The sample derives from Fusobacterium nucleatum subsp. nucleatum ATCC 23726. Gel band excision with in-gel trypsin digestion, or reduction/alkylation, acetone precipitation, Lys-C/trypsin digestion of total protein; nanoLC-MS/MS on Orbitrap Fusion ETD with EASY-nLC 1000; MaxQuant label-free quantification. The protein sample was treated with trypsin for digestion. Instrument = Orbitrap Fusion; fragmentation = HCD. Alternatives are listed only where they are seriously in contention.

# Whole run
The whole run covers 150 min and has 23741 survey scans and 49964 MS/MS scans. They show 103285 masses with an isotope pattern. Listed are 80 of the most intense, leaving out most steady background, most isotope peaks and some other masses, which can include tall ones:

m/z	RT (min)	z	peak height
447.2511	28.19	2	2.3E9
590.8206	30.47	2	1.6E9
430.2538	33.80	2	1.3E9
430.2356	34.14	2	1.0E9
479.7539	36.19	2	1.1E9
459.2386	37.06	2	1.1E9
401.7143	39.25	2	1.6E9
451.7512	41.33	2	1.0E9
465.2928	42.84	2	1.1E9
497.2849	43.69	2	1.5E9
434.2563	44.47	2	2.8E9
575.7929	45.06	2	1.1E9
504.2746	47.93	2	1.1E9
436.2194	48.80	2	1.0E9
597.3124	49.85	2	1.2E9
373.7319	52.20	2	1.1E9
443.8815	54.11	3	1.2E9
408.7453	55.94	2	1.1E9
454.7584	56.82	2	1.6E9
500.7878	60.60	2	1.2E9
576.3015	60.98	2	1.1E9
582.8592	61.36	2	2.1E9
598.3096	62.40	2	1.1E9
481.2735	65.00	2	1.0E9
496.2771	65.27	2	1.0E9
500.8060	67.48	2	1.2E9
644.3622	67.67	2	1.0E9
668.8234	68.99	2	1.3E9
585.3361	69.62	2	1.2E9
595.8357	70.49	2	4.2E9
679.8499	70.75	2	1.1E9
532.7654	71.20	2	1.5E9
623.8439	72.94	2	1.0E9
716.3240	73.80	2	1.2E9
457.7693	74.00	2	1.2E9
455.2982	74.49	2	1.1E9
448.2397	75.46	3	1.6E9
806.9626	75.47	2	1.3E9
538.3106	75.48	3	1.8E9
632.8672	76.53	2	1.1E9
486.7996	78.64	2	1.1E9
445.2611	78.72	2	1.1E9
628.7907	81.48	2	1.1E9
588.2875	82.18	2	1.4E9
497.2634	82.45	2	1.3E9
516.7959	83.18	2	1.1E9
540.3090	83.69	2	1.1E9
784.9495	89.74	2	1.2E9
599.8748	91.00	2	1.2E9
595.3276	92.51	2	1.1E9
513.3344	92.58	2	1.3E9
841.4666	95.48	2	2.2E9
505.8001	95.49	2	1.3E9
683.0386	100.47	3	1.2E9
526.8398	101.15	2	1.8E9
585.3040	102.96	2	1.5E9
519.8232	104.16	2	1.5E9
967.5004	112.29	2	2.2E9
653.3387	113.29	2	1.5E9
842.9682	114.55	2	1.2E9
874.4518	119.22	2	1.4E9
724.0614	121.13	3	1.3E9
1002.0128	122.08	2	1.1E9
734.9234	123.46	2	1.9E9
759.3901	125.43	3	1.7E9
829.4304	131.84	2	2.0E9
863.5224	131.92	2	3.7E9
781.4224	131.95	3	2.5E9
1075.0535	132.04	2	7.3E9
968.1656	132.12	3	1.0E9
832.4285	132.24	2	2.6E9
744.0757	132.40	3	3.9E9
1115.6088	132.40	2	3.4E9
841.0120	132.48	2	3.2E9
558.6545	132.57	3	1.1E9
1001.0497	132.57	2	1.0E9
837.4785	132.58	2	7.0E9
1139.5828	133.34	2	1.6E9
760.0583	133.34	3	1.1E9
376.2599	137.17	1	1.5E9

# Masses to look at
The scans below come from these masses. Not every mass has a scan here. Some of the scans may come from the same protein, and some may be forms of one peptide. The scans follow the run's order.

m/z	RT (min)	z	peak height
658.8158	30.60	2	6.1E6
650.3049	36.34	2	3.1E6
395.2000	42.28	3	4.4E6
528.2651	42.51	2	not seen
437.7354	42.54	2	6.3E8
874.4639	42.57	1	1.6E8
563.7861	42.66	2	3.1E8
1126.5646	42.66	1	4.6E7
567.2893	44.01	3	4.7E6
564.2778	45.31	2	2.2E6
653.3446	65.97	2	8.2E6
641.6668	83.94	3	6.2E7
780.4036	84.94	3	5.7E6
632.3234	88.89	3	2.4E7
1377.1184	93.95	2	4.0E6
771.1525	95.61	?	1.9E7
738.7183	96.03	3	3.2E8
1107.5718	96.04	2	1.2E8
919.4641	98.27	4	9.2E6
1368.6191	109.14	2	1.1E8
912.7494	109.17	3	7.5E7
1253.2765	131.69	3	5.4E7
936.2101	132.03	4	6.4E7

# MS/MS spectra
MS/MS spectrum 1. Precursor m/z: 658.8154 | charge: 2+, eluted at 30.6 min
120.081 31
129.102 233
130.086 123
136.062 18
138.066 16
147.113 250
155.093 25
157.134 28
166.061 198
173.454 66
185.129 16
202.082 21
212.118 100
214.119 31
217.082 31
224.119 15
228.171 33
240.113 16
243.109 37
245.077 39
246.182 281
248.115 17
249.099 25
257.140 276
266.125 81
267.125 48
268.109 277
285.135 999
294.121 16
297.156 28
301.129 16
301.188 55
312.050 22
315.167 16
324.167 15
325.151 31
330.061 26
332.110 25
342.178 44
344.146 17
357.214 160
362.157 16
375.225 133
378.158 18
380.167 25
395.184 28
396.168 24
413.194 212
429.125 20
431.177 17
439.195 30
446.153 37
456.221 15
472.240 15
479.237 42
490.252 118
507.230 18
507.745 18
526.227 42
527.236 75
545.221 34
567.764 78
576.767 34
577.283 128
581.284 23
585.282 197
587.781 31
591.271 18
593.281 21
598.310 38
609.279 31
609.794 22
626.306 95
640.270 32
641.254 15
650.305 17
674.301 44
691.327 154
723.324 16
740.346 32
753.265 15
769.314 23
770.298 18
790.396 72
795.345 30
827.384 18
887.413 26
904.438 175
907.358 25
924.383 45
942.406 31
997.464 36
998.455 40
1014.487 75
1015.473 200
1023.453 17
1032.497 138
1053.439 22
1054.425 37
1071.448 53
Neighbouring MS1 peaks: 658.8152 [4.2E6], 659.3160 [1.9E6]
Peak identities: y1 at 147.113, y2 at 246.182, y3 at 375.225, y4 at 490.252, y5 at 577.283, y6 at 691.327, y7 at 790.396, y8 at 904.438, y9 at 1032.497, y10^2 at 585.282, b2 at 285.135, b3 at 413.194, b4 at 527.236, b5 at 626.306, b6 at 740.346, b7 at 827.384, b8 at 942.406, b9 at 1071.448, y1-H2O at 129.102, y1-NH3 at 130.086, y2-H2O at 228.171, y3-H2O at 357.214, y4-H2O at 472.240, y6-NH3 at 674.301, y8-NH3 at 887.413, y9-H2O at 1014.487, y9-NH3 at 1015.473, y9-H2O^2 at 507.745, b2-H2O at 267.125, b3-H2O at 395.184, b3-NH3 at 396.168, b5-NH3 at 609.279, b6-NH3 at 723.324, b9-H2O at 1053.439, b9-NH3 at 1054.425, a2 at 257.140, a5 at 598.310, prec-NH3^2 at 650.305, internal NS at 202.082, internal NV at 214.119, internal DE-CO at 217.082, internal QN at 243.109, internal DE at 245.077, internal HQ at 266.125, internal SDE at 332.110, internal QNV at 342.178, internal DEV at 344.146, internal HQN at 380.167, internal SDEV at 431.177, internal NSDE at 446.153, internal QNVN at 456.221, internal HQNV at 479.237, immonium F at 120.081
Candidates, best first: {"FHQNVNSDEVK": "99%"}
Source protein: Glutamate dehydrogenase (gluD, D5RE87)

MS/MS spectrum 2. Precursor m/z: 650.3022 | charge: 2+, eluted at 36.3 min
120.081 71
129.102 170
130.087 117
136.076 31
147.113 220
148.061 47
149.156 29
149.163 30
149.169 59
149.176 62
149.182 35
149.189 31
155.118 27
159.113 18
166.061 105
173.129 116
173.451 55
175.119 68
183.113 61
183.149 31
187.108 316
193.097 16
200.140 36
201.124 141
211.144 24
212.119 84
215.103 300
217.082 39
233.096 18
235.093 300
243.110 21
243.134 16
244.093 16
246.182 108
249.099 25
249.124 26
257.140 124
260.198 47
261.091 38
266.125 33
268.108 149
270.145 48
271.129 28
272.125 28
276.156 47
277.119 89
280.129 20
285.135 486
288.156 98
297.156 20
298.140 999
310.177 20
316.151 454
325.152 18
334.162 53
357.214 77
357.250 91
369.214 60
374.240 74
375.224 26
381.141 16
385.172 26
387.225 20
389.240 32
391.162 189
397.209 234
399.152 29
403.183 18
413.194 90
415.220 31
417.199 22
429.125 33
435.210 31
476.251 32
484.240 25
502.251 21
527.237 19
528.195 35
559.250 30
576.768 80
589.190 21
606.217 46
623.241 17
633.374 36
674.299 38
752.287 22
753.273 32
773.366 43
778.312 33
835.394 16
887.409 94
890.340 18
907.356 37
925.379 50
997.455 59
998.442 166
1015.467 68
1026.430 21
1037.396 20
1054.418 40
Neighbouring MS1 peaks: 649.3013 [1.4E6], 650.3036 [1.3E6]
Relative to scan 1, the neutral mass is about 17.03 Da lighter. Recurring here: scan 1's b2, b3, b4, y1, y2 and y3. Moved by the same mass: scan 1's b8 to 925.379, b9 to 1054.418, y6 to 674.299, y7 to 773.366, y8 to 887.409.
Peak identities: y1 at 147.113, y2 at 246.182, y3 at 375.224, y6 at 674.299, y7 at 773.366, y8 at 887.409, y9 at 1015.467, y10^2 at 576.768, b2 at 285.135, b3 at 413.194, b4 at 527.237, b8 at 925.379, b9 at 1054.418, y1-H2O at 129.102, y1-NH3 at 130.087, y3-H2O at 357.214, y9-H2O at 997.455, y9-NH3 at 998.442, b9-NH3 at 1037.396, a2 at 257.140, a9 at 1026.430, internal VN[Ammonia-loss]SD at 399.152, internal N[Ammonia-loss]SDE at 429.125, immonium F at 120.081
Candidates, best first: {"FHQNVN[Ammonia-loss]SDEVK": "70%", "anything else": "30%"}
Source protein: Glutamate dehydrogenase (gluD, D5RE87), if the peptide is right

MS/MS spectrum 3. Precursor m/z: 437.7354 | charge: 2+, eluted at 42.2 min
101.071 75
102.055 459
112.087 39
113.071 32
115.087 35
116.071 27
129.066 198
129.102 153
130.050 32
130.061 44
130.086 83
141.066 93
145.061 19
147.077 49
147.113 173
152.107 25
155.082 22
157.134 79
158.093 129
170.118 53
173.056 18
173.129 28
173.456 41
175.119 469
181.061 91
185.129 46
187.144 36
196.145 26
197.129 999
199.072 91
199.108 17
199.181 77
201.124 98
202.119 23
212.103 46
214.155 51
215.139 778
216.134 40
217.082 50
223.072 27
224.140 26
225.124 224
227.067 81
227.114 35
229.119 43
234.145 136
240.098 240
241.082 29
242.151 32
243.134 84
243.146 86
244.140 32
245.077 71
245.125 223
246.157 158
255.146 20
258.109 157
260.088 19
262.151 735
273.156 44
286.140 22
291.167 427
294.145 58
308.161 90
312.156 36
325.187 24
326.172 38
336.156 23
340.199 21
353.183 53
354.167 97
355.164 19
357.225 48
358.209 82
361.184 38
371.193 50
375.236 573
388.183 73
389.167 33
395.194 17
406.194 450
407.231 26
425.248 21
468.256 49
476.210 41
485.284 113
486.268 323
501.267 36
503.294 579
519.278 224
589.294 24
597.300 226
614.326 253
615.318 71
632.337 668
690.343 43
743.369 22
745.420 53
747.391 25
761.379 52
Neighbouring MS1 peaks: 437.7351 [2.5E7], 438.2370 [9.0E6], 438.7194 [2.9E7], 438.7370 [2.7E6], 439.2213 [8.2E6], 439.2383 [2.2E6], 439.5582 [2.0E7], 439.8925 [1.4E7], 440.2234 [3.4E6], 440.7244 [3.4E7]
Peak identities: y1 at 175.119, y2 at 262.151, y3 at 375.236, y4 at 503.294, y5 at 632.337, y6 at 745.420, b2 at 243.134, y1-NH3 at 158.093, y2-H2O at 244.140, y2-NH3 at 245.125, y3-H2O at 357.225, y3-NH3 at 358.209, y4-H2O at 485.284, y4-NH3 at 486.268, y4-H2O^2 at 243.146, y5-H2O at 614.326, y5-NH3^2 at 308.161, b2-H2O at 225.124, b3-H2O at 354.167, a1 at 102.055, a2 at 215.139, internal LS-CO at 173.129, internal LS at 201.124, internal QL-CO at 214.155, internal EQ-H2O at 240.098, internal QL at 242.151, internal EQ at 258.109, internal LEQ-H2O at 353.183, internal LEQ at 371.193, immonium Q at 101.071, immonium R-NH3 at 112.087
Candidates, best first: {"ELEQLSR": "99%"}
Source protein: Glutamate dehydrogenase (gluD, D5RE87)

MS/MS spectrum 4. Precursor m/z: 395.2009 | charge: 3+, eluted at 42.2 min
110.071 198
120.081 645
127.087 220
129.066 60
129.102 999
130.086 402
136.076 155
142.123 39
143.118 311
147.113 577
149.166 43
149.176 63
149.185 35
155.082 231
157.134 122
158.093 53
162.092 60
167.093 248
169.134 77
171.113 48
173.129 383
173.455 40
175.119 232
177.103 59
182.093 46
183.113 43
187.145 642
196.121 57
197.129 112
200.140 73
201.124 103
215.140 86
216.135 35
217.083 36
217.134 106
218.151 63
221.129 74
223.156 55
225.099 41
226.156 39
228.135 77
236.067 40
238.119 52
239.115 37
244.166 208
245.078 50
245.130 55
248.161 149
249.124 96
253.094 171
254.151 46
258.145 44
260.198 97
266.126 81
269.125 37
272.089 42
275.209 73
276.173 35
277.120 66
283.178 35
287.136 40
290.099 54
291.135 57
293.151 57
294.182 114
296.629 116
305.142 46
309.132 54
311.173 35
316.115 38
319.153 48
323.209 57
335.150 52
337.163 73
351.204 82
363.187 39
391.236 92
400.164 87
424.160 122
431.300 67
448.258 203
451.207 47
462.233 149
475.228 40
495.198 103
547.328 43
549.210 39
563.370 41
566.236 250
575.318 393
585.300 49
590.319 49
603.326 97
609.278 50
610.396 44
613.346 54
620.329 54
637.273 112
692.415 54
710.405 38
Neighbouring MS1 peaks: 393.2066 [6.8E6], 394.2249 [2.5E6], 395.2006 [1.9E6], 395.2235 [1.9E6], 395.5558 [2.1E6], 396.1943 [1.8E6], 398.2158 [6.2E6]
Peak identities: y1 at 147.113, y2 at 294.182, y3 at 391.236, y3^2 at 196.121, y4 at 448.258, y5 at 547.328, b3 at 337.163, b4 at 451.207, b5 at 566.236, b6 at 637.273, y1-H2O at 129.102, y1-NH3 at 130.086, y2-H2O at 276.173, b3-H2O at 319.153, b5-NH3 at 549.210, a6 at 609.278, internal AVG at 228.135, internal VGP at 254.151, internal H[Carbamidomethyl]ND at 424.160, internal AH[Carbamidomethyl]ND at 495.198, immonium H at 110.071, immonium F at 120.081
Candidates, best first: {"AAH[Carbamidomethyl]NDAVGPFK": "65%", "[Carbamidomethyl]-AAHNDAVGPFK": "20%"}
Source protein: Glutamate dehydrogenase (gluD, D5RE87)

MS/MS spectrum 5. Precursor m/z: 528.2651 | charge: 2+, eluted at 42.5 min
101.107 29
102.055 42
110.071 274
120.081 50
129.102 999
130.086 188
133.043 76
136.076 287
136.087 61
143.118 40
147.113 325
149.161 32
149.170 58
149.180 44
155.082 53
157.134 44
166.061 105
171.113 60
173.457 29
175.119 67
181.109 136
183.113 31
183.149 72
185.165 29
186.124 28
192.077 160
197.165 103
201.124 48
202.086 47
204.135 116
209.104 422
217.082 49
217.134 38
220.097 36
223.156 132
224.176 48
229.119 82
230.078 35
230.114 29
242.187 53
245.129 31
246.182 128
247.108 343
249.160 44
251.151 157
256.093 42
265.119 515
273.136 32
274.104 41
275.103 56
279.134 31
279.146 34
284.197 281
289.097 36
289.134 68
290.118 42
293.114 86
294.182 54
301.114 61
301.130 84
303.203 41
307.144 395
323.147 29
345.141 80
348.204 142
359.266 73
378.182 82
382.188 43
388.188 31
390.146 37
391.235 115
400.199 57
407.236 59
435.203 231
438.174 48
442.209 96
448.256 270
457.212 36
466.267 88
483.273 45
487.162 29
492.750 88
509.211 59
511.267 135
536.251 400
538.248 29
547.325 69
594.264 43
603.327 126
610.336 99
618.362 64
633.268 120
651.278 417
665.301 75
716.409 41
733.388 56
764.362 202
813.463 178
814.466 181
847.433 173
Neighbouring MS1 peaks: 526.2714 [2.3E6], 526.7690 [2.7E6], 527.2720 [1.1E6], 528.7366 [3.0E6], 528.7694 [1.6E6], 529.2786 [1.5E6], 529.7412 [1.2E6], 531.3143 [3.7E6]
Peak identities: y1 at 147.113, y2 at 294.182, y3 at 391.235, y4 at 448.256, y5 at 547.325, y6 at 618.362, y7 at 733.388, y8 at 847.433, y9^2 at 492.750, b2 at 209.104, b3 at 323.147, b4 at 438.174, b5 at 509.211, b7 at 665.301, y1-H2O at 129.102, y1-NH3 at 130.086, a2 at 181.109, internal NDA at 301.114, immonium K at 101.107, immonium H at 110.071, immonium F at 120.081
Candidates, best first: {"AHNDAVGPFK": "99%"}
Source protein: Glutamate dehydrogenase (gluD, D5RE87)

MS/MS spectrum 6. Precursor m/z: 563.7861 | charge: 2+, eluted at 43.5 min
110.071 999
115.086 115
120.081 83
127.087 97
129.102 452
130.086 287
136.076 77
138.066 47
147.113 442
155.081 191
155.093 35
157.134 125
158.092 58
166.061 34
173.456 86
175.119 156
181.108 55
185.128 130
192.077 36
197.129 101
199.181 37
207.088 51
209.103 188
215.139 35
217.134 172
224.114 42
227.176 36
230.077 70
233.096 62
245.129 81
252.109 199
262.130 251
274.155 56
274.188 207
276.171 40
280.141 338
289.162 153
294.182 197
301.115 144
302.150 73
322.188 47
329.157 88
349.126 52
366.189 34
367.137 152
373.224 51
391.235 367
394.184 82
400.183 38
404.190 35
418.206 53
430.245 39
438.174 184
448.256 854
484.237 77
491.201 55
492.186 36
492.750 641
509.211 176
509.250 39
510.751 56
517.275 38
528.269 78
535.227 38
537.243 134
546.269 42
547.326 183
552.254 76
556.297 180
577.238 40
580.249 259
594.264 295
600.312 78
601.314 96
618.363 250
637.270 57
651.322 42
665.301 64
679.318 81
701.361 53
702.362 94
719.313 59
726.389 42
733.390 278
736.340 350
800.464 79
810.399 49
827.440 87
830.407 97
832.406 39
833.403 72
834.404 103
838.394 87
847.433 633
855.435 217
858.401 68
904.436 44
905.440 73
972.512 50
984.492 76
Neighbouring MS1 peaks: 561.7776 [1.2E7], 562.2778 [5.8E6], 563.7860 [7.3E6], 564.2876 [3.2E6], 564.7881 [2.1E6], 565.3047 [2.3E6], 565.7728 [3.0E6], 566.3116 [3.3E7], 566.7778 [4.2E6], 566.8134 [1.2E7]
Relative to scan 5, this peptide measures about 71.04 Da heavier. The peaks in common include that scan's y2, y3, y4, y5, y6, y7, y8 and y9^2. Moved by the same mass: that scan's b2 to 280.141 (b3 here), b3 to 394.184 (b4 here), b4 to 509.211 (b5 here), b5 to 580.249 (b6 here), b7 to 736.340 (b8 here).
Peak identities: y1 at 147.113, y2 at 294.182, y3 at 391.235, y4 at 448.256, y5 at 547.326, y6 at 618.363, y7 at 733.390, y8 at 847.433, y9 at 984.492, y9^2 at 492.750, y10^2 at 528.269, b3 at 280.141, b4 at 394.184, b5 at 509.211, b6 at 580.249, b7 at 679.318, b8 at 736.340, y1-H2O at 129.102, y1-NH3 at 130.086, y2-H2O at 276.171, y3-H2O at 373.224, y4-H2O at 430.245, y8-NH3 at 830.407, y9-NH3^2 at 484.237, b3-H2O at 262.130, b5-H2O at 491.201, b5-NH3 at 492.186, b8-NH3 at 719.313, a2 at 115.086, a4 at 366.189, a6 at 552.254, a7 at 651.322, internal GP-CO at 127.087, internal GP at 155.081, internal AH-CO at 181.108, internal AH at 209.103, internal PF-CO at 217.134, internal HN-CO at 224.114, internal ND at 230.077, internal PF at 245.129, internal HN at 252.109, internal NDA at 301.115, internal GPF at 302.150, internal HND at 367.137, internal NDAV at 400.183, internal AHND at 438.174, immonium H at 110.071, immonium F at 120.081
Candidates, best first: {"AAHNDAVGPFK": "99%"}
Source protein: Glutamate dehydrogenase (gluD, D5RE87)

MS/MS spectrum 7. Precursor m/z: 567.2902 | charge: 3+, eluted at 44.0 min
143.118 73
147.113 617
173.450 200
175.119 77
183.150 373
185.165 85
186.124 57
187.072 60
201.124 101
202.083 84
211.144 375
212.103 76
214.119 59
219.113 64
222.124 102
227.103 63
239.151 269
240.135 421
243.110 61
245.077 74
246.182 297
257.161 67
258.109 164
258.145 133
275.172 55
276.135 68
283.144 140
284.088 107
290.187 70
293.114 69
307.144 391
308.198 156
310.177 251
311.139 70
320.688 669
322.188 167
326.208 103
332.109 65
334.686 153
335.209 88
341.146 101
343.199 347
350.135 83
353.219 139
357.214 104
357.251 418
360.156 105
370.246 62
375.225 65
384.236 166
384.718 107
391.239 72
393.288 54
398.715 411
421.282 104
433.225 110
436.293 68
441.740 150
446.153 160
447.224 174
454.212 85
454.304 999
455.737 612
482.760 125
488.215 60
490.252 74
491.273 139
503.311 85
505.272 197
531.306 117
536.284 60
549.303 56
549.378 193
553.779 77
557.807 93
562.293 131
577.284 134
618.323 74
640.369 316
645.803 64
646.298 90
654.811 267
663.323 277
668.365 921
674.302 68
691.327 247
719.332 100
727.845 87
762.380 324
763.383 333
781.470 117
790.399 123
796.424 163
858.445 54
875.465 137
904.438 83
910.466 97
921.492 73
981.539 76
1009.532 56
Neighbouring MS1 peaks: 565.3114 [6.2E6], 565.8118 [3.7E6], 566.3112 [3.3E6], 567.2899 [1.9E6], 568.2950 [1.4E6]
Against scan 1, this peptide measures about 383.23 Da heavier. Shared peaks include that scan's y1, y2, y3, y4, y5, y6, y7 and y8. Shifted by that mass: scan 1's b2 to 668.365 (b6 here), b3 to 796.424 (b7 here), b4 to 910.466 (b8 here), b5 to 1009.532 (b9 here).
Peak identities: y1 at 147.113, y2 at 246.182, y3 at 375.225, y4 at 490.252, y5 at 577.284, y6 at 691.327, y7 at 790.399, y8 at 904.438, b4 at 384.236, b5 at 531.306, b6 at 668.365, b6^2 at 334.686, b7 at 796.424, b7^2 at 398.715, b8 at 910.466, b8^2 at 455.737, b9 at 1009.532, b9^2 at 505.272, b10^2 at 562.293, b12^2 at 663.323, b13^2 at 727.845, y3-H2O at 357.214, y6-NH3 at 674.302, b8-NH3^2 at 447.224, b10-NH3^2 at 553.779, b12-NH3^2 at 654.811, b13-NH3^2 at 719.332, a5 at 503.311, a6 at 640.369, a9 at 981.539, internal SDE at 332.109, internal NSDE at 446.153
Candidates, best first: {"GGIRFHQNVNSDEVK": "99%"}
Source protein: Glutamate dehydrogenase (gluD, D5RE87)
Further peaks fit a co-eluting peptide: QKLPENFQK/2 at m/z 566.31, with b2 at 257.161, y2 at 275.172, b3 at 370.246, y4 at 536.284, y6 at 762.380, y7 at 875.465

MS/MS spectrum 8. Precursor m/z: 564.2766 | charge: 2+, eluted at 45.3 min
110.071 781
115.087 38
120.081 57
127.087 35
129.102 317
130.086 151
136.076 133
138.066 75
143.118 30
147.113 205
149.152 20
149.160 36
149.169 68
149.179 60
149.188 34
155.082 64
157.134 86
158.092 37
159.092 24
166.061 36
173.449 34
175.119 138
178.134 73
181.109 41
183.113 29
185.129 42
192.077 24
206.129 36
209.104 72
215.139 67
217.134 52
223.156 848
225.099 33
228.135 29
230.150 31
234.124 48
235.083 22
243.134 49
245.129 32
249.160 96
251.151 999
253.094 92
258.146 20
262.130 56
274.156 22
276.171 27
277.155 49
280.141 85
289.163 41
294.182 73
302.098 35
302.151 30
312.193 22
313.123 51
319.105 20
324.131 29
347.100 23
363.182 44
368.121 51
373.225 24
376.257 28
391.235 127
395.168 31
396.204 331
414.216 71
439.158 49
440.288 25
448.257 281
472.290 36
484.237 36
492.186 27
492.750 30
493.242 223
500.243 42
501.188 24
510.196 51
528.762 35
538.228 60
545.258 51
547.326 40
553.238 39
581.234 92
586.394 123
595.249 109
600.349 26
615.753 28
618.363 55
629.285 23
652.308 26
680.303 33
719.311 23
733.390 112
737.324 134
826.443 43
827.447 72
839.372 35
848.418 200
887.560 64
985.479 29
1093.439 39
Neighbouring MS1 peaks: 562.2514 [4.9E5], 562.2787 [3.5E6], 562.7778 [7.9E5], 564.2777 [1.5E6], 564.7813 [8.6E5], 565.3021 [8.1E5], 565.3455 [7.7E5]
Against scan 6, this peptide measures about 0.98 Da heavier. Recurring here: that scan's b3, y1, y2, y3, y4, y5, y6 and y7. Shifted by that mass: that scan's b4 to 395.168, b5 to 510.196, b6 to 581.234, b7 to 680.303, b8 to 737.324.
Peak identities: y1 at 147.113, y2 at 294.182, y3 at 391.235, y4 at 448.257, y5 at 547.326, y6 at 618.363, y7 at 733.390, y8 at 848.418, y9 at 985.479, y9^2 at 493.242, y10^2 at 528.762, b3 at 280.141, b4 at 395.168, b5 at 510.196, b6 at 581.234, b7 at 680.303, b8 at 737.324, y1-H2O at 129.102, y1-NH3 at 130.086, y2-H2O at 276.171, y2-NH3 at 277.155, y3-H2O at 373.225, y9-H2O^2 at 484.237, b3-H2O at 262.130, b5-H2O at 492.186, b8-H2O at 719.311, a2 at 115.087, a6 at 553.238, a7 at 652.308, internal AVG at 228.135, internal N[Deamidated]DA at 302.098, internal GPF at 302.151, internal AHN[Deamidated] at 324.131, internal HN[Deamidated]D at 368.121, internal AHN[Deamidated]D at 439.158, immonium H at 110.071, immonium F at 120.081
Candidates, best first: {"AAHN[Deamidated]DAVGPFK": "99%"}
Source protein: Glutamate dehydrogenase (gluD, D5RE87)

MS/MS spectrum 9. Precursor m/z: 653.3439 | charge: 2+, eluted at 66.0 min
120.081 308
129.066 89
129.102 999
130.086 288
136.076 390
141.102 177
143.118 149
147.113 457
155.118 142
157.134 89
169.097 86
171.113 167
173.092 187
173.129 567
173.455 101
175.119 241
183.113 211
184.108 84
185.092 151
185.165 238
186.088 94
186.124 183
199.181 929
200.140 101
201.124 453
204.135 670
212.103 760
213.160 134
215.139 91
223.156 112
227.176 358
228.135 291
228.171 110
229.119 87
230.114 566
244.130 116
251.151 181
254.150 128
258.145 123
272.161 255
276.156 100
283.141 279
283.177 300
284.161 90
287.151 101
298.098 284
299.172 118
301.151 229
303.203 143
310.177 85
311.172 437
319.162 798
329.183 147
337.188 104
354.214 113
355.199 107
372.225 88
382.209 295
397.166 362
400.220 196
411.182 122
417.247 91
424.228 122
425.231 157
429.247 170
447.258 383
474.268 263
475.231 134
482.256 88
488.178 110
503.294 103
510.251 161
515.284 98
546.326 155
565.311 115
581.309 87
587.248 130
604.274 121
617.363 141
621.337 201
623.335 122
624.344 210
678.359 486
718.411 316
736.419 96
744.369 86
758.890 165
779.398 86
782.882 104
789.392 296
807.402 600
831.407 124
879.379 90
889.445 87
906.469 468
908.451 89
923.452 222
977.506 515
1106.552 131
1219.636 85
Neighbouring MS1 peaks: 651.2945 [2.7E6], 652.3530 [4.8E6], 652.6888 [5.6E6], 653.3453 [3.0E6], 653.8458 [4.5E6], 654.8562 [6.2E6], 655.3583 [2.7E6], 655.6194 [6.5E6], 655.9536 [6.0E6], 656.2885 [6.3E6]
Peak identities: y1 at 147.113, y2 at 204.135, y3 at 303.203, y4 at 417.247, y5 at 474.268, y6 at 621.337, y7 at 678.359, y8 at 807.402, y9 at 906.469, y10 at 977.506, b2 at 129.066, b3 at 230.114, b4 at 329.183, b5 at 400.220, b10 at 889.445, y1-H2O at 129.102, y1-NH3 at 130.086, y2-H2O at 186.124, b3-H2O at 212.103, b4-H2O at 311.172, b5-H2O at 382.209, a5 at 372.225, internal ATV-H2O at 254.150, internal ATV at 272.161, immonium F at 120.081
Candidates, best first: {"GATVAVQ[Deamidated]GFGNVGK": "99%"}
Source protein: Glutamate dehydrogenase (gluD, D5RE87)

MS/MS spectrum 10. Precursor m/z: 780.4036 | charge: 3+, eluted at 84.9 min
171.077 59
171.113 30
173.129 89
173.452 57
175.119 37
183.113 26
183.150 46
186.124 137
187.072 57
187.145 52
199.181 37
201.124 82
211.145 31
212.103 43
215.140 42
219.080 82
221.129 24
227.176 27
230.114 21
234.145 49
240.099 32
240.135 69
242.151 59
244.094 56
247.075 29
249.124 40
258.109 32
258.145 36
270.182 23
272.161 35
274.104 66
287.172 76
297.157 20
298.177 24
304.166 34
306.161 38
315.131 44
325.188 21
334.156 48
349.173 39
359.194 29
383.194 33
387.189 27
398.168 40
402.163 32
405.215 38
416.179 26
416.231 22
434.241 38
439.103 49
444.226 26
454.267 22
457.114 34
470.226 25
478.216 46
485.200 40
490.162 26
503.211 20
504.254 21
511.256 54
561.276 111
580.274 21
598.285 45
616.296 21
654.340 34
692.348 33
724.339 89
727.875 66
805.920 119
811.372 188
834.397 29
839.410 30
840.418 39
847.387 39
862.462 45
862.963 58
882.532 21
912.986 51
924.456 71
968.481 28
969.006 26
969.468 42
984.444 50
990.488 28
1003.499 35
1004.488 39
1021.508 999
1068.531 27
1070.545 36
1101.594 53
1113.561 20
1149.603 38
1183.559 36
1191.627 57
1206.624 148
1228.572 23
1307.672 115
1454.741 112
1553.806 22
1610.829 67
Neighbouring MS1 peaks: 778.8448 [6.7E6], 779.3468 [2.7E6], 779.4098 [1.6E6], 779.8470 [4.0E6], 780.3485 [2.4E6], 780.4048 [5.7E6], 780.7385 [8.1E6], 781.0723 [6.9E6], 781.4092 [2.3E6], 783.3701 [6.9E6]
Peak identities: y1 at 175.119, y5 at 504.254, y6 at 561.276, y7 at 724.339, y8 at 811.372, y9 at 924.456, y10 at 1021.508, y10^2 at 511.256, y11 at 1149.603, y12 at 1206.624, y13 at 1307.672, y13^2 at 654.340, y14 at 1454.741, y14^2 at 727.875, y15 at 1553.806, y16 at 1610.829, y16^2 at 805.920, y17^2 at 862.462, y18^2 at 912.986, y22^2 at 1113.561, b2 at 201.124, b3 at 258.145, b4 at 387.189, b6 at 616.296, y10-H2O at 1003.499, y10-NH3 at 1004.488, b2-H2O at 183.113, b3-H2O at 240.135, b6-H2O at 598.285, a2 at 173.129, a4 at 359.194, internal IG at 171.113, internal PL-CO at 183.150, internal GK at 186.124, internal GE at 187.072, internal TI-CO at 187.145, internal PL at 211.145, internal QT-H2O at 212.103, internal TI at 215.140, internal FT-CO at 221.129, internal QT at 230.114, internal EQ-H2O at 240.099, internal FT at 249.124, internal EQ at 258.109, internal IGV at 270.182, internal TIG at 272.161, internal SGE at 274.104, internal TGK at 287.172, internal PLS at 298.177, internal GVF at 304.166, internal GEQ at 315.131, internal SGEQ at 402.163, internal GVFT at 405.215, internal GEQT at 416.179, internal FTGK at 434.241, y17^2 isotope at 862.963
Candidates, best first: {"LSGEQTIGVFTGKPLSYGGSQGR": "99%"}
Source protein: Glutamate dehydrogenase (gluD, D5RE87)
Further peaks fit a co-eluting peptide: DMQDVEFTIEDSK/2 at m/z 778.84, with y2 at 234.145, b2 at 247.075, y3 at 349.173, y4 at 478.216, b4 at 490.162, y6 at 692.348, y7 at 839.410

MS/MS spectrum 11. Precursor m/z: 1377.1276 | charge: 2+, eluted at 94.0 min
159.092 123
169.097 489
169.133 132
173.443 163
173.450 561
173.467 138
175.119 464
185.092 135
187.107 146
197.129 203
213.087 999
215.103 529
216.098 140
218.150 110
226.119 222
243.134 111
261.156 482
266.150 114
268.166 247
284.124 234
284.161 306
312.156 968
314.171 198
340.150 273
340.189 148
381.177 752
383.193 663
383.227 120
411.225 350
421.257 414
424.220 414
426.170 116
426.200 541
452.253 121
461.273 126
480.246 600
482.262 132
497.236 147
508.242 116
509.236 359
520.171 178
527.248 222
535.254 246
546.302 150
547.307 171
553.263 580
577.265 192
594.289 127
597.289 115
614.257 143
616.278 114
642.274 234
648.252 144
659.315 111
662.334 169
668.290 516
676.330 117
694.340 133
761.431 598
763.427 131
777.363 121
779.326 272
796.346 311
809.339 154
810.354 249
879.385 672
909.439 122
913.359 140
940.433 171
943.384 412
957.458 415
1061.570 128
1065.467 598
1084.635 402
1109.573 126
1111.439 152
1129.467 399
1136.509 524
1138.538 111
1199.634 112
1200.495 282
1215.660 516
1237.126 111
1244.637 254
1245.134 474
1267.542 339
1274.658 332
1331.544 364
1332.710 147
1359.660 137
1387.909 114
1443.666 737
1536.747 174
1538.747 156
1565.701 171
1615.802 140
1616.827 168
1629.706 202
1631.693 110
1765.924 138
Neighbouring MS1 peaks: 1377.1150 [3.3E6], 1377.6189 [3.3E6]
Peak identities: y2 at 261.156, y3 at 424.220, y4 at 553.263, y5 at 668.290, y6 at 796.346, y7 at 943.384, y8 at 1129.467, y9 at 1200.495, y10 at 1331.544, y13 at 1629.706, b2 at 215.103, b3 at 314.171, b4 at 411.225, b5 at 482.262, b7 at 694.340, y4-H2O at 535.254, y6-NH3 at 779.326, y7-CH4SO at 879.385, y8-CH4SO at 1065.467, y9-CH4SO at 1136.509, y10-CH4SO at 1267.542, y13-CH4SO at 1565.701, b7-H2O at 676.330, a2 at 187.107, a4 at 383.227, internal PAP at 266.150, internal VPA at 268.166, internal APD at 284.124, internal DVP at 312.156, internal PAPD at 381.177, internal DVPA at 383.193, internal PDVN at 426.200, internal PAPDV at 480.246, internal M[Oxidation]QDE at 520.171, internal PDVNT at 527.248, internal PAPDVN at 594.289, immonium W at 159.092
Candidates, best first: {"VDVPAPDVNTNGQIMAWM[Oxidation]QDEYNK via the M+2 peak": "85%", "VDVPAPDVNTN[Deamidated]GQIMAWM[Oxidation]QDEYNK via the M+1 peak": "10%"}
Source protein: Glutamate dehydrogenase (gluD, D5RE87)

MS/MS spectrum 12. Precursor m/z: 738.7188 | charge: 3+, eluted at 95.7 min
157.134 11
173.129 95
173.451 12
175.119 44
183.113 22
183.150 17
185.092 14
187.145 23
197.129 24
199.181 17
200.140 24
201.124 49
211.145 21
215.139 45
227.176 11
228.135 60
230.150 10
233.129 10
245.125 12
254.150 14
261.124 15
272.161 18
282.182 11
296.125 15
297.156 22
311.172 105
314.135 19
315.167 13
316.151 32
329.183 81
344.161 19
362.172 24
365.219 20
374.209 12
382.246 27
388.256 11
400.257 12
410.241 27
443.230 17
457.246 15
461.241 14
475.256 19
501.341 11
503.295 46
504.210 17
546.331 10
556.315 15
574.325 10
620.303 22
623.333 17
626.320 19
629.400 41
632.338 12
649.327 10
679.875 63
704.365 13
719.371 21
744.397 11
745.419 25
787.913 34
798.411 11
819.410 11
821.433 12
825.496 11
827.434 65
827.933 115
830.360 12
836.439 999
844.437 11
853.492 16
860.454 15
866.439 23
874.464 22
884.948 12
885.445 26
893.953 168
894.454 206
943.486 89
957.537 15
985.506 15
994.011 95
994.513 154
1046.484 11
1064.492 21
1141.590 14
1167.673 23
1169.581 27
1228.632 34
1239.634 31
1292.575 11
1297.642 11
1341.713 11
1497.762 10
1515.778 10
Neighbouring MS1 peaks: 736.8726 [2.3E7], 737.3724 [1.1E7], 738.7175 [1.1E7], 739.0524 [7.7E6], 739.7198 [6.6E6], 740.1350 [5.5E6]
Against scan 3, this peptide measures about 1339.68 Da heavier. Recurring here: scan 3's y1, y4, y5 and y6.
Peak identities: y1 at 175.119, y4 at 503.295, y5 at 632.338, y6 at 745.419, y7 at 874.464, y10^2 at 623.333, y11^2 at 679.875, y12^2 at 744.397, y13^2 at 787.913, y14^2 at 836.439, y15^2 at 893.953, y16^2 at 943.486, y17^2 at 994.011, b3 at 228.135, b4 at 329.183, y2-NH3 at 245.125, y9-NH3 at 1141.590, y10-NH3 at 1228.632, y11-NH3 at 1341.713, y14-H2O^2 at 827.434, y14-NH3^2 at 827.933, y15-H2O^2 at 884.948, y15-NH3^2 at 885.445, y17-NH3^2 at 985.506, b4-H2O at 311.172, b5-H2O at 410.241, a3 at 200.140, internal TV-CO at 173.129, internal TV-H2O at 183.113, internal PS at 185.092, internal IT-CO at 187.145, internal IT-H2O at 197.129, internal TV at 201.124, internal IT at 215.139, internal GIT-H2O at 254.150, internal GIT at 272.161, internal PSE-H2O at 296.125, internal PSE at 314.135, internal TVD at 316.151, y15^2 isotope at 894.454, y17^2 isotope at 994.513
Candidates, best first: {"GGITVDPSELSQRELEQLSR": "99%"}
Source protein: Glutamate dehydrogenase (gluD, D5RE87)

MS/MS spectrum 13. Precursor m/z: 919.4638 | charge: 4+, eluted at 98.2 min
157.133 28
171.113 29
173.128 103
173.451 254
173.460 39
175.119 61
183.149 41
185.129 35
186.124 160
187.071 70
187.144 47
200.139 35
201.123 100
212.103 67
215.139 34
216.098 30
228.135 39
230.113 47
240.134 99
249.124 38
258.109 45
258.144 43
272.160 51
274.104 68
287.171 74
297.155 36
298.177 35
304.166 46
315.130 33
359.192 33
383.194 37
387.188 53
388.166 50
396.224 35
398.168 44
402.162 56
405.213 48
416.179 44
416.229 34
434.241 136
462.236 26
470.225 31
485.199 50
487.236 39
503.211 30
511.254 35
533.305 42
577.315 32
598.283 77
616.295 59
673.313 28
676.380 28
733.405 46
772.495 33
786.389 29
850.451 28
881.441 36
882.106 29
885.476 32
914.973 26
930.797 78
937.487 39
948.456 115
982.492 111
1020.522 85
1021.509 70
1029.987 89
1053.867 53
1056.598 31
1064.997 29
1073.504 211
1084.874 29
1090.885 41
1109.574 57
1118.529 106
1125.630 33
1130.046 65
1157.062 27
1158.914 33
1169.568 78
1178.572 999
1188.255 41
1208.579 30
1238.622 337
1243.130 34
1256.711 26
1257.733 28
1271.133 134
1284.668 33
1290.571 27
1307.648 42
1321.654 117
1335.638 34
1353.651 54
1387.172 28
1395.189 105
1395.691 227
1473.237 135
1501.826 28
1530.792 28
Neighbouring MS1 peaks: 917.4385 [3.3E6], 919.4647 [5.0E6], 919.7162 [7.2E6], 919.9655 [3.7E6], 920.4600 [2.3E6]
Peak identities: y1 at 175.119, y5 at 577.315, y6 at 676.380, y7 at 733.405, y9 at 937.487, y11 at 1109.574, y12 at 1238.622, y13 at 1353.651, y19^2 at 948.456, y20^2 at 1029.987, y21^2 at 1073.504, y22^2 at 1130.046, y23^2 at 1178.572, y25^2 at 1271.133, y26^2 at 1321.654, y26^3 at 881.441, y27^2 at 1395.189, y29^2 at 1473.237, y29^3 at 982.492, y31^3 at 1053.867, b2 at 201.123, b3 at 258.144, b4 at 387.188, b6 at 616.295, b9 at 885.476, y10-H2O at 1020.522, y10-NH3 at 1021.509, y13-H2O at 1335.638, y21-NH3^2 at 1064.997, y23-H2O^2 at 1169.568, b3-H2O at 240.134, b6-H2O at 598.283, a2 at 173.128, a4 at 359.192, internal IG at 171.113, internal GK at 186.124, internal GE at 187.071, internal TI-CO at 187.144, internal QT-H2O at 212.103, internal TI at 215.139, internal SQ at 216.098, internal GVA at 228.135, internal QT at 230.113, internal FT at 249.124, internal EQ at 258.109, internal TIG at 272.160, internal SGE at 274.104, internal TGK at 287.171, internal PLS at 298.177, internal GVF at 304.166, internal GEQ at 315.130, internal SGEQ at 402.162, internal GVFT at 405.213, internal GEQT at 416.179, internal FTGK at 434.241, y27^2 isotope at 1395.691
Candidates, best first: {"LSGEQTIGVFTGKPLSYGGSQGRN[Deamidated]EATGFGVAVTMR via the M+1 peak": "85%", "LSGEQTIGVFTGKPLSYGGSQ[Deamidated]GRNEATGFGVAVTMR via the M+1 peak": "5%"}
Source protein: Glutamate dehydrogenase (gluD, D5RE87)

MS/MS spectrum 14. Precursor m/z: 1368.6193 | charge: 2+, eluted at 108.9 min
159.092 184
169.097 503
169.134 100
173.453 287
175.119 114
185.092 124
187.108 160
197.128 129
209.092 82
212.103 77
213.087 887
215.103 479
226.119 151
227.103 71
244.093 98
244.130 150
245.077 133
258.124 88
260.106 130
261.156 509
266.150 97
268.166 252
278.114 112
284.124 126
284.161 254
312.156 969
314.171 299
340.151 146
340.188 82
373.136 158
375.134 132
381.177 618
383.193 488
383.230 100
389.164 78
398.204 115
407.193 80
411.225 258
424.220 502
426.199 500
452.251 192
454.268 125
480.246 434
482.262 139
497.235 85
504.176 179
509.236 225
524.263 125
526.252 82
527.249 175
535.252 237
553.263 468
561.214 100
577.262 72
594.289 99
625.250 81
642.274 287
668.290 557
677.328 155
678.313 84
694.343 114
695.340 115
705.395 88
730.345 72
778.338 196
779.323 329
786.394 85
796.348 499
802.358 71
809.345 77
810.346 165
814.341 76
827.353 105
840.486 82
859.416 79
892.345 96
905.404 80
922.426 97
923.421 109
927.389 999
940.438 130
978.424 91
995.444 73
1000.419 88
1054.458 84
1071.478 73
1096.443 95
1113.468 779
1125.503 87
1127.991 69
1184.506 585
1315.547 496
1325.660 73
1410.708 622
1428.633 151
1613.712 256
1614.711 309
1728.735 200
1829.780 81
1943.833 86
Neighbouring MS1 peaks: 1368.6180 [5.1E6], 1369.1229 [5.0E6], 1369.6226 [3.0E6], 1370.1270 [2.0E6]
Peak identities: y2 at 261.156, y3 at 424.220, y4 at 553.263, y5 at 668.290, y6 at 796.348, y7 at 927.389, y8 at 1113.468, y9 at 1184.506, y10 at 1315.547, y11 at 1428.633, y13 at 1613.712, y14 at 1728.735, y15 at 1829.780, y16 at 1943.833, y19^2 at 1127.991, b2 at 215.103, b3 at 314.171, b4 at 411.225, b5 at 482.262, b7 at 694.343, y2-NH3 at 244.130, y3-NH3 at 407.193, y4-H2O at 535.252, y6-H2O at 778.338, y6-NH3 at 779.323, y8-NH3 at 1096.443, a2 at 187.108, a4 at 383.230, a5 at 454.268, internal PA at 169.097, internal VP-CO at 169.134, internal PD-CO at 185.092, internal VP at 197.128, internal PD at 213.087, internal QD at 244.093, internal DE at 245.077, internal AW at 258.124, internal MQ at 260.106, internal PAP at 266.150, internal VPA at 268.166, internal YN at 278.114, internal APD at 284.124, internal DVP at 312.156, internal QDE at 373.136, internal MQD at 375.134, internal PAPD at 381.177, internal DVPA at 383.193, internal MAW at 389.164, internal PDVN at 426.199, internal PAPDV at 480.246, internal MQDE at 504.176, internal PDVNT at 527.249, internal WMQD at 561.214, internal PAPDVN at 594.289, internal PDVNTN[Deamidated] at 642.274, immonium W at 159.092, y13 isotope at 1614.711
Candidates, best first: {"VDVPAPDVNTN[Deamidated]GQIMAWMQDEYNK": "98%"}
Source protein: Glutamate dehydrogenase (gluD, D5RE87)

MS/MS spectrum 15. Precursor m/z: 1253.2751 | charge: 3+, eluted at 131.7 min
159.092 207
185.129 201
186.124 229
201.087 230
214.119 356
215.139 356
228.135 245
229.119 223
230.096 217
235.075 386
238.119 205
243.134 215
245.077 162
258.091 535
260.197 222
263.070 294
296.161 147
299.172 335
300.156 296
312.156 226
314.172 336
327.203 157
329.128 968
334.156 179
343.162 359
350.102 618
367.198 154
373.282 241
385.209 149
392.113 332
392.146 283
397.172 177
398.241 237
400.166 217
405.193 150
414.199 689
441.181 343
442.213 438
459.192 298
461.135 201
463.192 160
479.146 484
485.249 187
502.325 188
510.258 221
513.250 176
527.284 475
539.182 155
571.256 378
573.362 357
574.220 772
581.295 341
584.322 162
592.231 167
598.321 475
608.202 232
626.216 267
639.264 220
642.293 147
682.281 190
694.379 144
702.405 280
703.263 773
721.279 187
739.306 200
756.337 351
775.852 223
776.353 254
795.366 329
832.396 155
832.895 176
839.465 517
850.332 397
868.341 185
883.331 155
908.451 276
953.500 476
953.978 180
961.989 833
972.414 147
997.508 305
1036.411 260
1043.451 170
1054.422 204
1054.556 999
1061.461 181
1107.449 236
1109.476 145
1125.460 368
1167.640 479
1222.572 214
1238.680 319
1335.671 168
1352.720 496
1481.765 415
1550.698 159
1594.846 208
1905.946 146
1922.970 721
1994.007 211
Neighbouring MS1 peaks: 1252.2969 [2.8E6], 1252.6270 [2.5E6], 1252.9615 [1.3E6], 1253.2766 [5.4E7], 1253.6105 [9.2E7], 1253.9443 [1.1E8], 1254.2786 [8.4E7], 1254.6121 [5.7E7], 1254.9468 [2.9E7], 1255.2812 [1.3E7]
Peak identities: y2 at 260.197, y3 at 373.282, y4 at 502.325, y5 at 573.362, y6 at 702.405, y7 at 839.465, y8 at 953.500, y9 at 1054.556, y10 at 1167.640, y10^2 at 584.322, y11 at 1238.680, y12 at 1352.720, y13 at 1481.765, y14 at 1594.846, y17 at 1922.970, y17^2 at 961.989, y18 at 1994.007, y18^2 at 997.508, b2 at 243.134, b5 at 592.231, b6 at 721.279, b7 at 868.341, b8 at 1054.422, b9 at 1125.460, y17-NH3 at 1905.946, b3-H2O at 312.156, b4-H2O at 459.192, b5-H2O at 574.220, b6-H2O at 703.263, b7-H2O at 850.332, b8-H2O at 1036.411, b9-CH4SO at 1061.461, b9-H2O at 1107.449, a2 at 215.139, internal AL at 185.129, internal NV-CO at 186.124, internal EA at 201.087, internal NV at 214.119, internal LN at 228.135, internal VE at 229.119, internal PC[Carbamidomethyl]-CO at 230.096, internal SM[Oxidation] at 235.075, internal DE at 245.077, internal PC[Carbamidomethyl] at 258.091, internal M[Oxidation]D at 263.070, internal EAI-H2O at 296.161, internal ALN at 299.172, internal VEA at 300.156, internal EAI at 314.172, internal LNV at 327.203, internal APC[Carbamidomethyl] at 329.128, internal FW at 334.156, internal NVE at 343.162, internal SM[Oxidation]D at 350.102, internal EAIA at 385.209, internal M[Oxidation]DE at 392.113, internal DEF at 392.146, internal ALNV at 398.241, internal APC[Carbamidomethyl]A at 400.166, internal FWA at 405.193, internal NVEA at 414.199, internal IAPC[Carbamidomethyl] at 442.213, internal SM[Oxidation]DE at 479.146, internal WALN at 485.249, internal M[Oxidation]DEF at 539.182, internal PC[Carbamidomethyl]ALE at 571.256, immonium W at 159.092
Candidates, best first: {"ELSM[Oxidation]DEFWALNVEAIAPC[Carbamidomethyl]ALENAITNHEAELIK": "50%", "EISM[Oxidation]DEFWALNVEAIAPC[Carbamidomethyl]ALENAITNHEAELIK": "50%"}
Source protein: Glutamate dehydrogenase (gluD, D5RE87)

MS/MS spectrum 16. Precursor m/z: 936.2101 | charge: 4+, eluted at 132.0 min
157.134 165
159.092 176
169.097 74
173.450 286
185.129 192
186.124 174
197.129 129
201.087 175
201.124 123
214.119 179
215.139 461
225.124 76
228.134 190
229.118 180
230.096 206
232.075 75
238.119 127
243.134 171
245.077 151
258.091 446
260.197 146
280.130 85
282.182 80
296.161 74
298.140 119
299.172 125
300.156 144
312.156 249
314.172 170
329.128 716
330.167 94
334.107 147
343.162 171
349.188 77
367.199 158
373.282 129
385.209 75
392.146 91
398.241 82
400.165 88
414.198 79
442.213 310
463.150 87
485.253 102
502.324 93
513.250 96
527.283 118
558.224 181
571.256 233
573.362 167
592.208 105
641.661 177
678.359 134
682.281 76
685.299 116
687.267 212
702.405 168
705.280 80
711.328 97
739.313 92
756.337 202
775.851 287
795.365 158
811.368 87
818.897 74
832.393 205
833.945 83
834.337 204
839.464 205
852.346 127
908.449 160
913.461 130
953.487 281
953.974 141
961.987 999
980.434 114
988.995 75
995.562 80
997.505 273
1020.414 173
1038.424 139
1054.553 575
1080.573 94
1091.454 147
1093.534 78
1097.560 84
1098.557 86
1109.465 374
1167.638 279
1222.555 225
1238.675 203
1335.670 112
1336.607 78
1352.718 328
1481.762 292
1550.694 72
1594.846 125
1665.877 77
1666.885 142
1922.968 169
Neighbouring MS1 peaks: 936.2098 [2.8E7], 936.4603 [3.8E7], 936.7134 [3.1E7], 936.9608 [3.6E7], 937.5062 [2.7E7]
Peak identities: y2 at 260.197, y3 at 373.282, y4 at 502.324, y5 at 573.362, y6 at 702.405, y7 at 839.464, y9 at 1054.553, y10 at 1167.638, y11 at 1238.675, y12 at 1352.718, y13 at 1481.762, y14 at 1594.846, y15 at 1665.877, y16^2 at 913.461, y17 at 1922.968, y17^2 at 961.987, y17^3 at 641.661, y18^2 at 997.505, b2 at 243.134, b3 at 330.167, b6 at 705.280, b7 at 852.346, b8 at 1038.424, b9 at 1109.465, b10 at 1222.555, y18-NH3^2 at 988.995, b2-H2O at 225.124, b3-H2O at 312.156, b5-H2O at 558.224, b6-H2O at 687.267, b7-H2O at 834.337, b8-H2O at 1020.414, b9-H2O at 1091.454, a2 at 215.139, internal AL-CO at 157.134, internal AP at 169.097, internal AL at 185.129, internal NV-CO at 186.124, internal EA at 201.087, internal LS at 201.124, internal NV at 214.119, internal LN at 228.134, internal VE at 229.118, internal PC[Carbamidomethyl]-CO at 230.096, internal C[Carbamidomethyl]A at 232.075, internal DE at 245.077, internal PC[Carbamidomethyl] at 258.091, internal IAP at 282.182, internal EAI-H2O at 296.161, internal ALN at 299.172, internal VEA at 300.156, internal EAI at 314.172, internal APC[Carbamidomethyl] at 329.128, internal SMD at 334.107, internal NVE at 343.162, internal EAIA at 385.209, internal DEF at 392.146, internal ALNV at 398.241, internal APC[Carbamidomethyl]A at 400.165, internal NVEA at 414.198, internal IAPC[Carbamidomethyl] at 442.213, internal SMDE at 463.150, internal WALN at 485.253, internal PC[Carbamidomethyl]ALE at 571.256, internal PC[Carbamidomethyl]ALEN at 685.299, immonium W at 159.092, y15 isotope at 1666.885
Candidates, best first: {"ELSMDEFWALNVEAIAPC[Carbamidomethyl]ALENAITNHEAELIK": "50%", "EISMDEFWALNVEAIAPC[Carbamidomethyl]ALENAITNHEAELIK": "50%"}
Source protein: Glutamate dehydrogenase (gluD, D5RE87)

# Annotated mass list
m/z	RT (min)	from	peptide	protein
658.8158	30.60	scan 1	FHQNVNSDEVK	gluD
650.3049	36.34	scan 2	FHQNVN[Ammonia-loss]SDEVK (uncertain)	gluD, if the peptide is right
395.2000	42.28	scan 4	AAH[Carbamidomethyl]NDAVGPFK (site uncertain)	gluD
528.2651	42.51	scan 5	AHNDAVGPFK	gluD
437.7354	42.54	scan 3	ELEQLSR	gluD
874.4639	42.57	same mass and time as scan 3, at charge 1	ELEQLSR	gluD
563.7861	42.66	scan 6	AAHNDAVGPFK	gluD
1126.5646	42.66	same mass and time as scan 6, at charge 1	AAHNDAVGPFK	gluD
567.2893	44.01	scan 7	GGIRFHQNVNSDEVK	gluD
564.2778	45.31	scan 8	AAHN[Deamidated]DAVGPFK	gluD
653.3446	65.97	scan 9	GATVAVQ[Deamidated]GFGNVGK	gluD
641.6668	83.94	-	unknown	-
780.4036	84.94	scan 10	LSGEQTIGVFTGKPLSYGGSQGR	gluD
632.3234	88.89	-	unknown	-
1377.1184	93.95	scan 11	VDVPAPDVNTNGQIMAWM[Oxidation]QDEYNK via the M+2 peak	gluD
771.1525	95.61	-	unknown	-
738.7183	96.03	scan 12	GGITVDPSELSQRELEQLSR	gluD
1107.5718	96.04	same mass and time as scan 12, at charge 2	GGITVDPSELSQRELEQLSR	gluD
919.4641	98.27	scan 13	LSGEQTIGVFTGKPLSYGGSQGRN[Deamidated]EATGFGVAVTMR via the M+1 peak	gluD
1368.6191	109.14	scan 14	VDVPAPDVNTN[Deamidated]GQIMAWMQDEYNK	gluD
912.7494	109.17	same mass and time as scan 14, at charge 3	VDVPAPDVNTN[Deamidated]GQIMAWMQDEYNK	gluD
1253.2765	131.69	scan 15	ELSM[Oxidation]DEFWALNVEAIAPC[Carbamidomethyl]ALENAITNHEAELIK (I or L uncertain)	gluD
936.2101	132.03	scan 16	ELSMDEFWALNVEAIAPC[Carbamidomethyl]ALENAITNHEAELIK (I or L uncertain)	gluD

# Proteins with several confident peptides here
- Scans 1, 3, 4, 5, 6, 7, 8, 9, 10, 11, 12, 13, 14, 15 and 16: 11 peptides of Glutamate dehydrogenase (gluD, D5RE87). These scans cover residues 61-86, 108-127, 141-200, 212-225 and 281-313 of its 425 residues. Scan 2 may belong here too.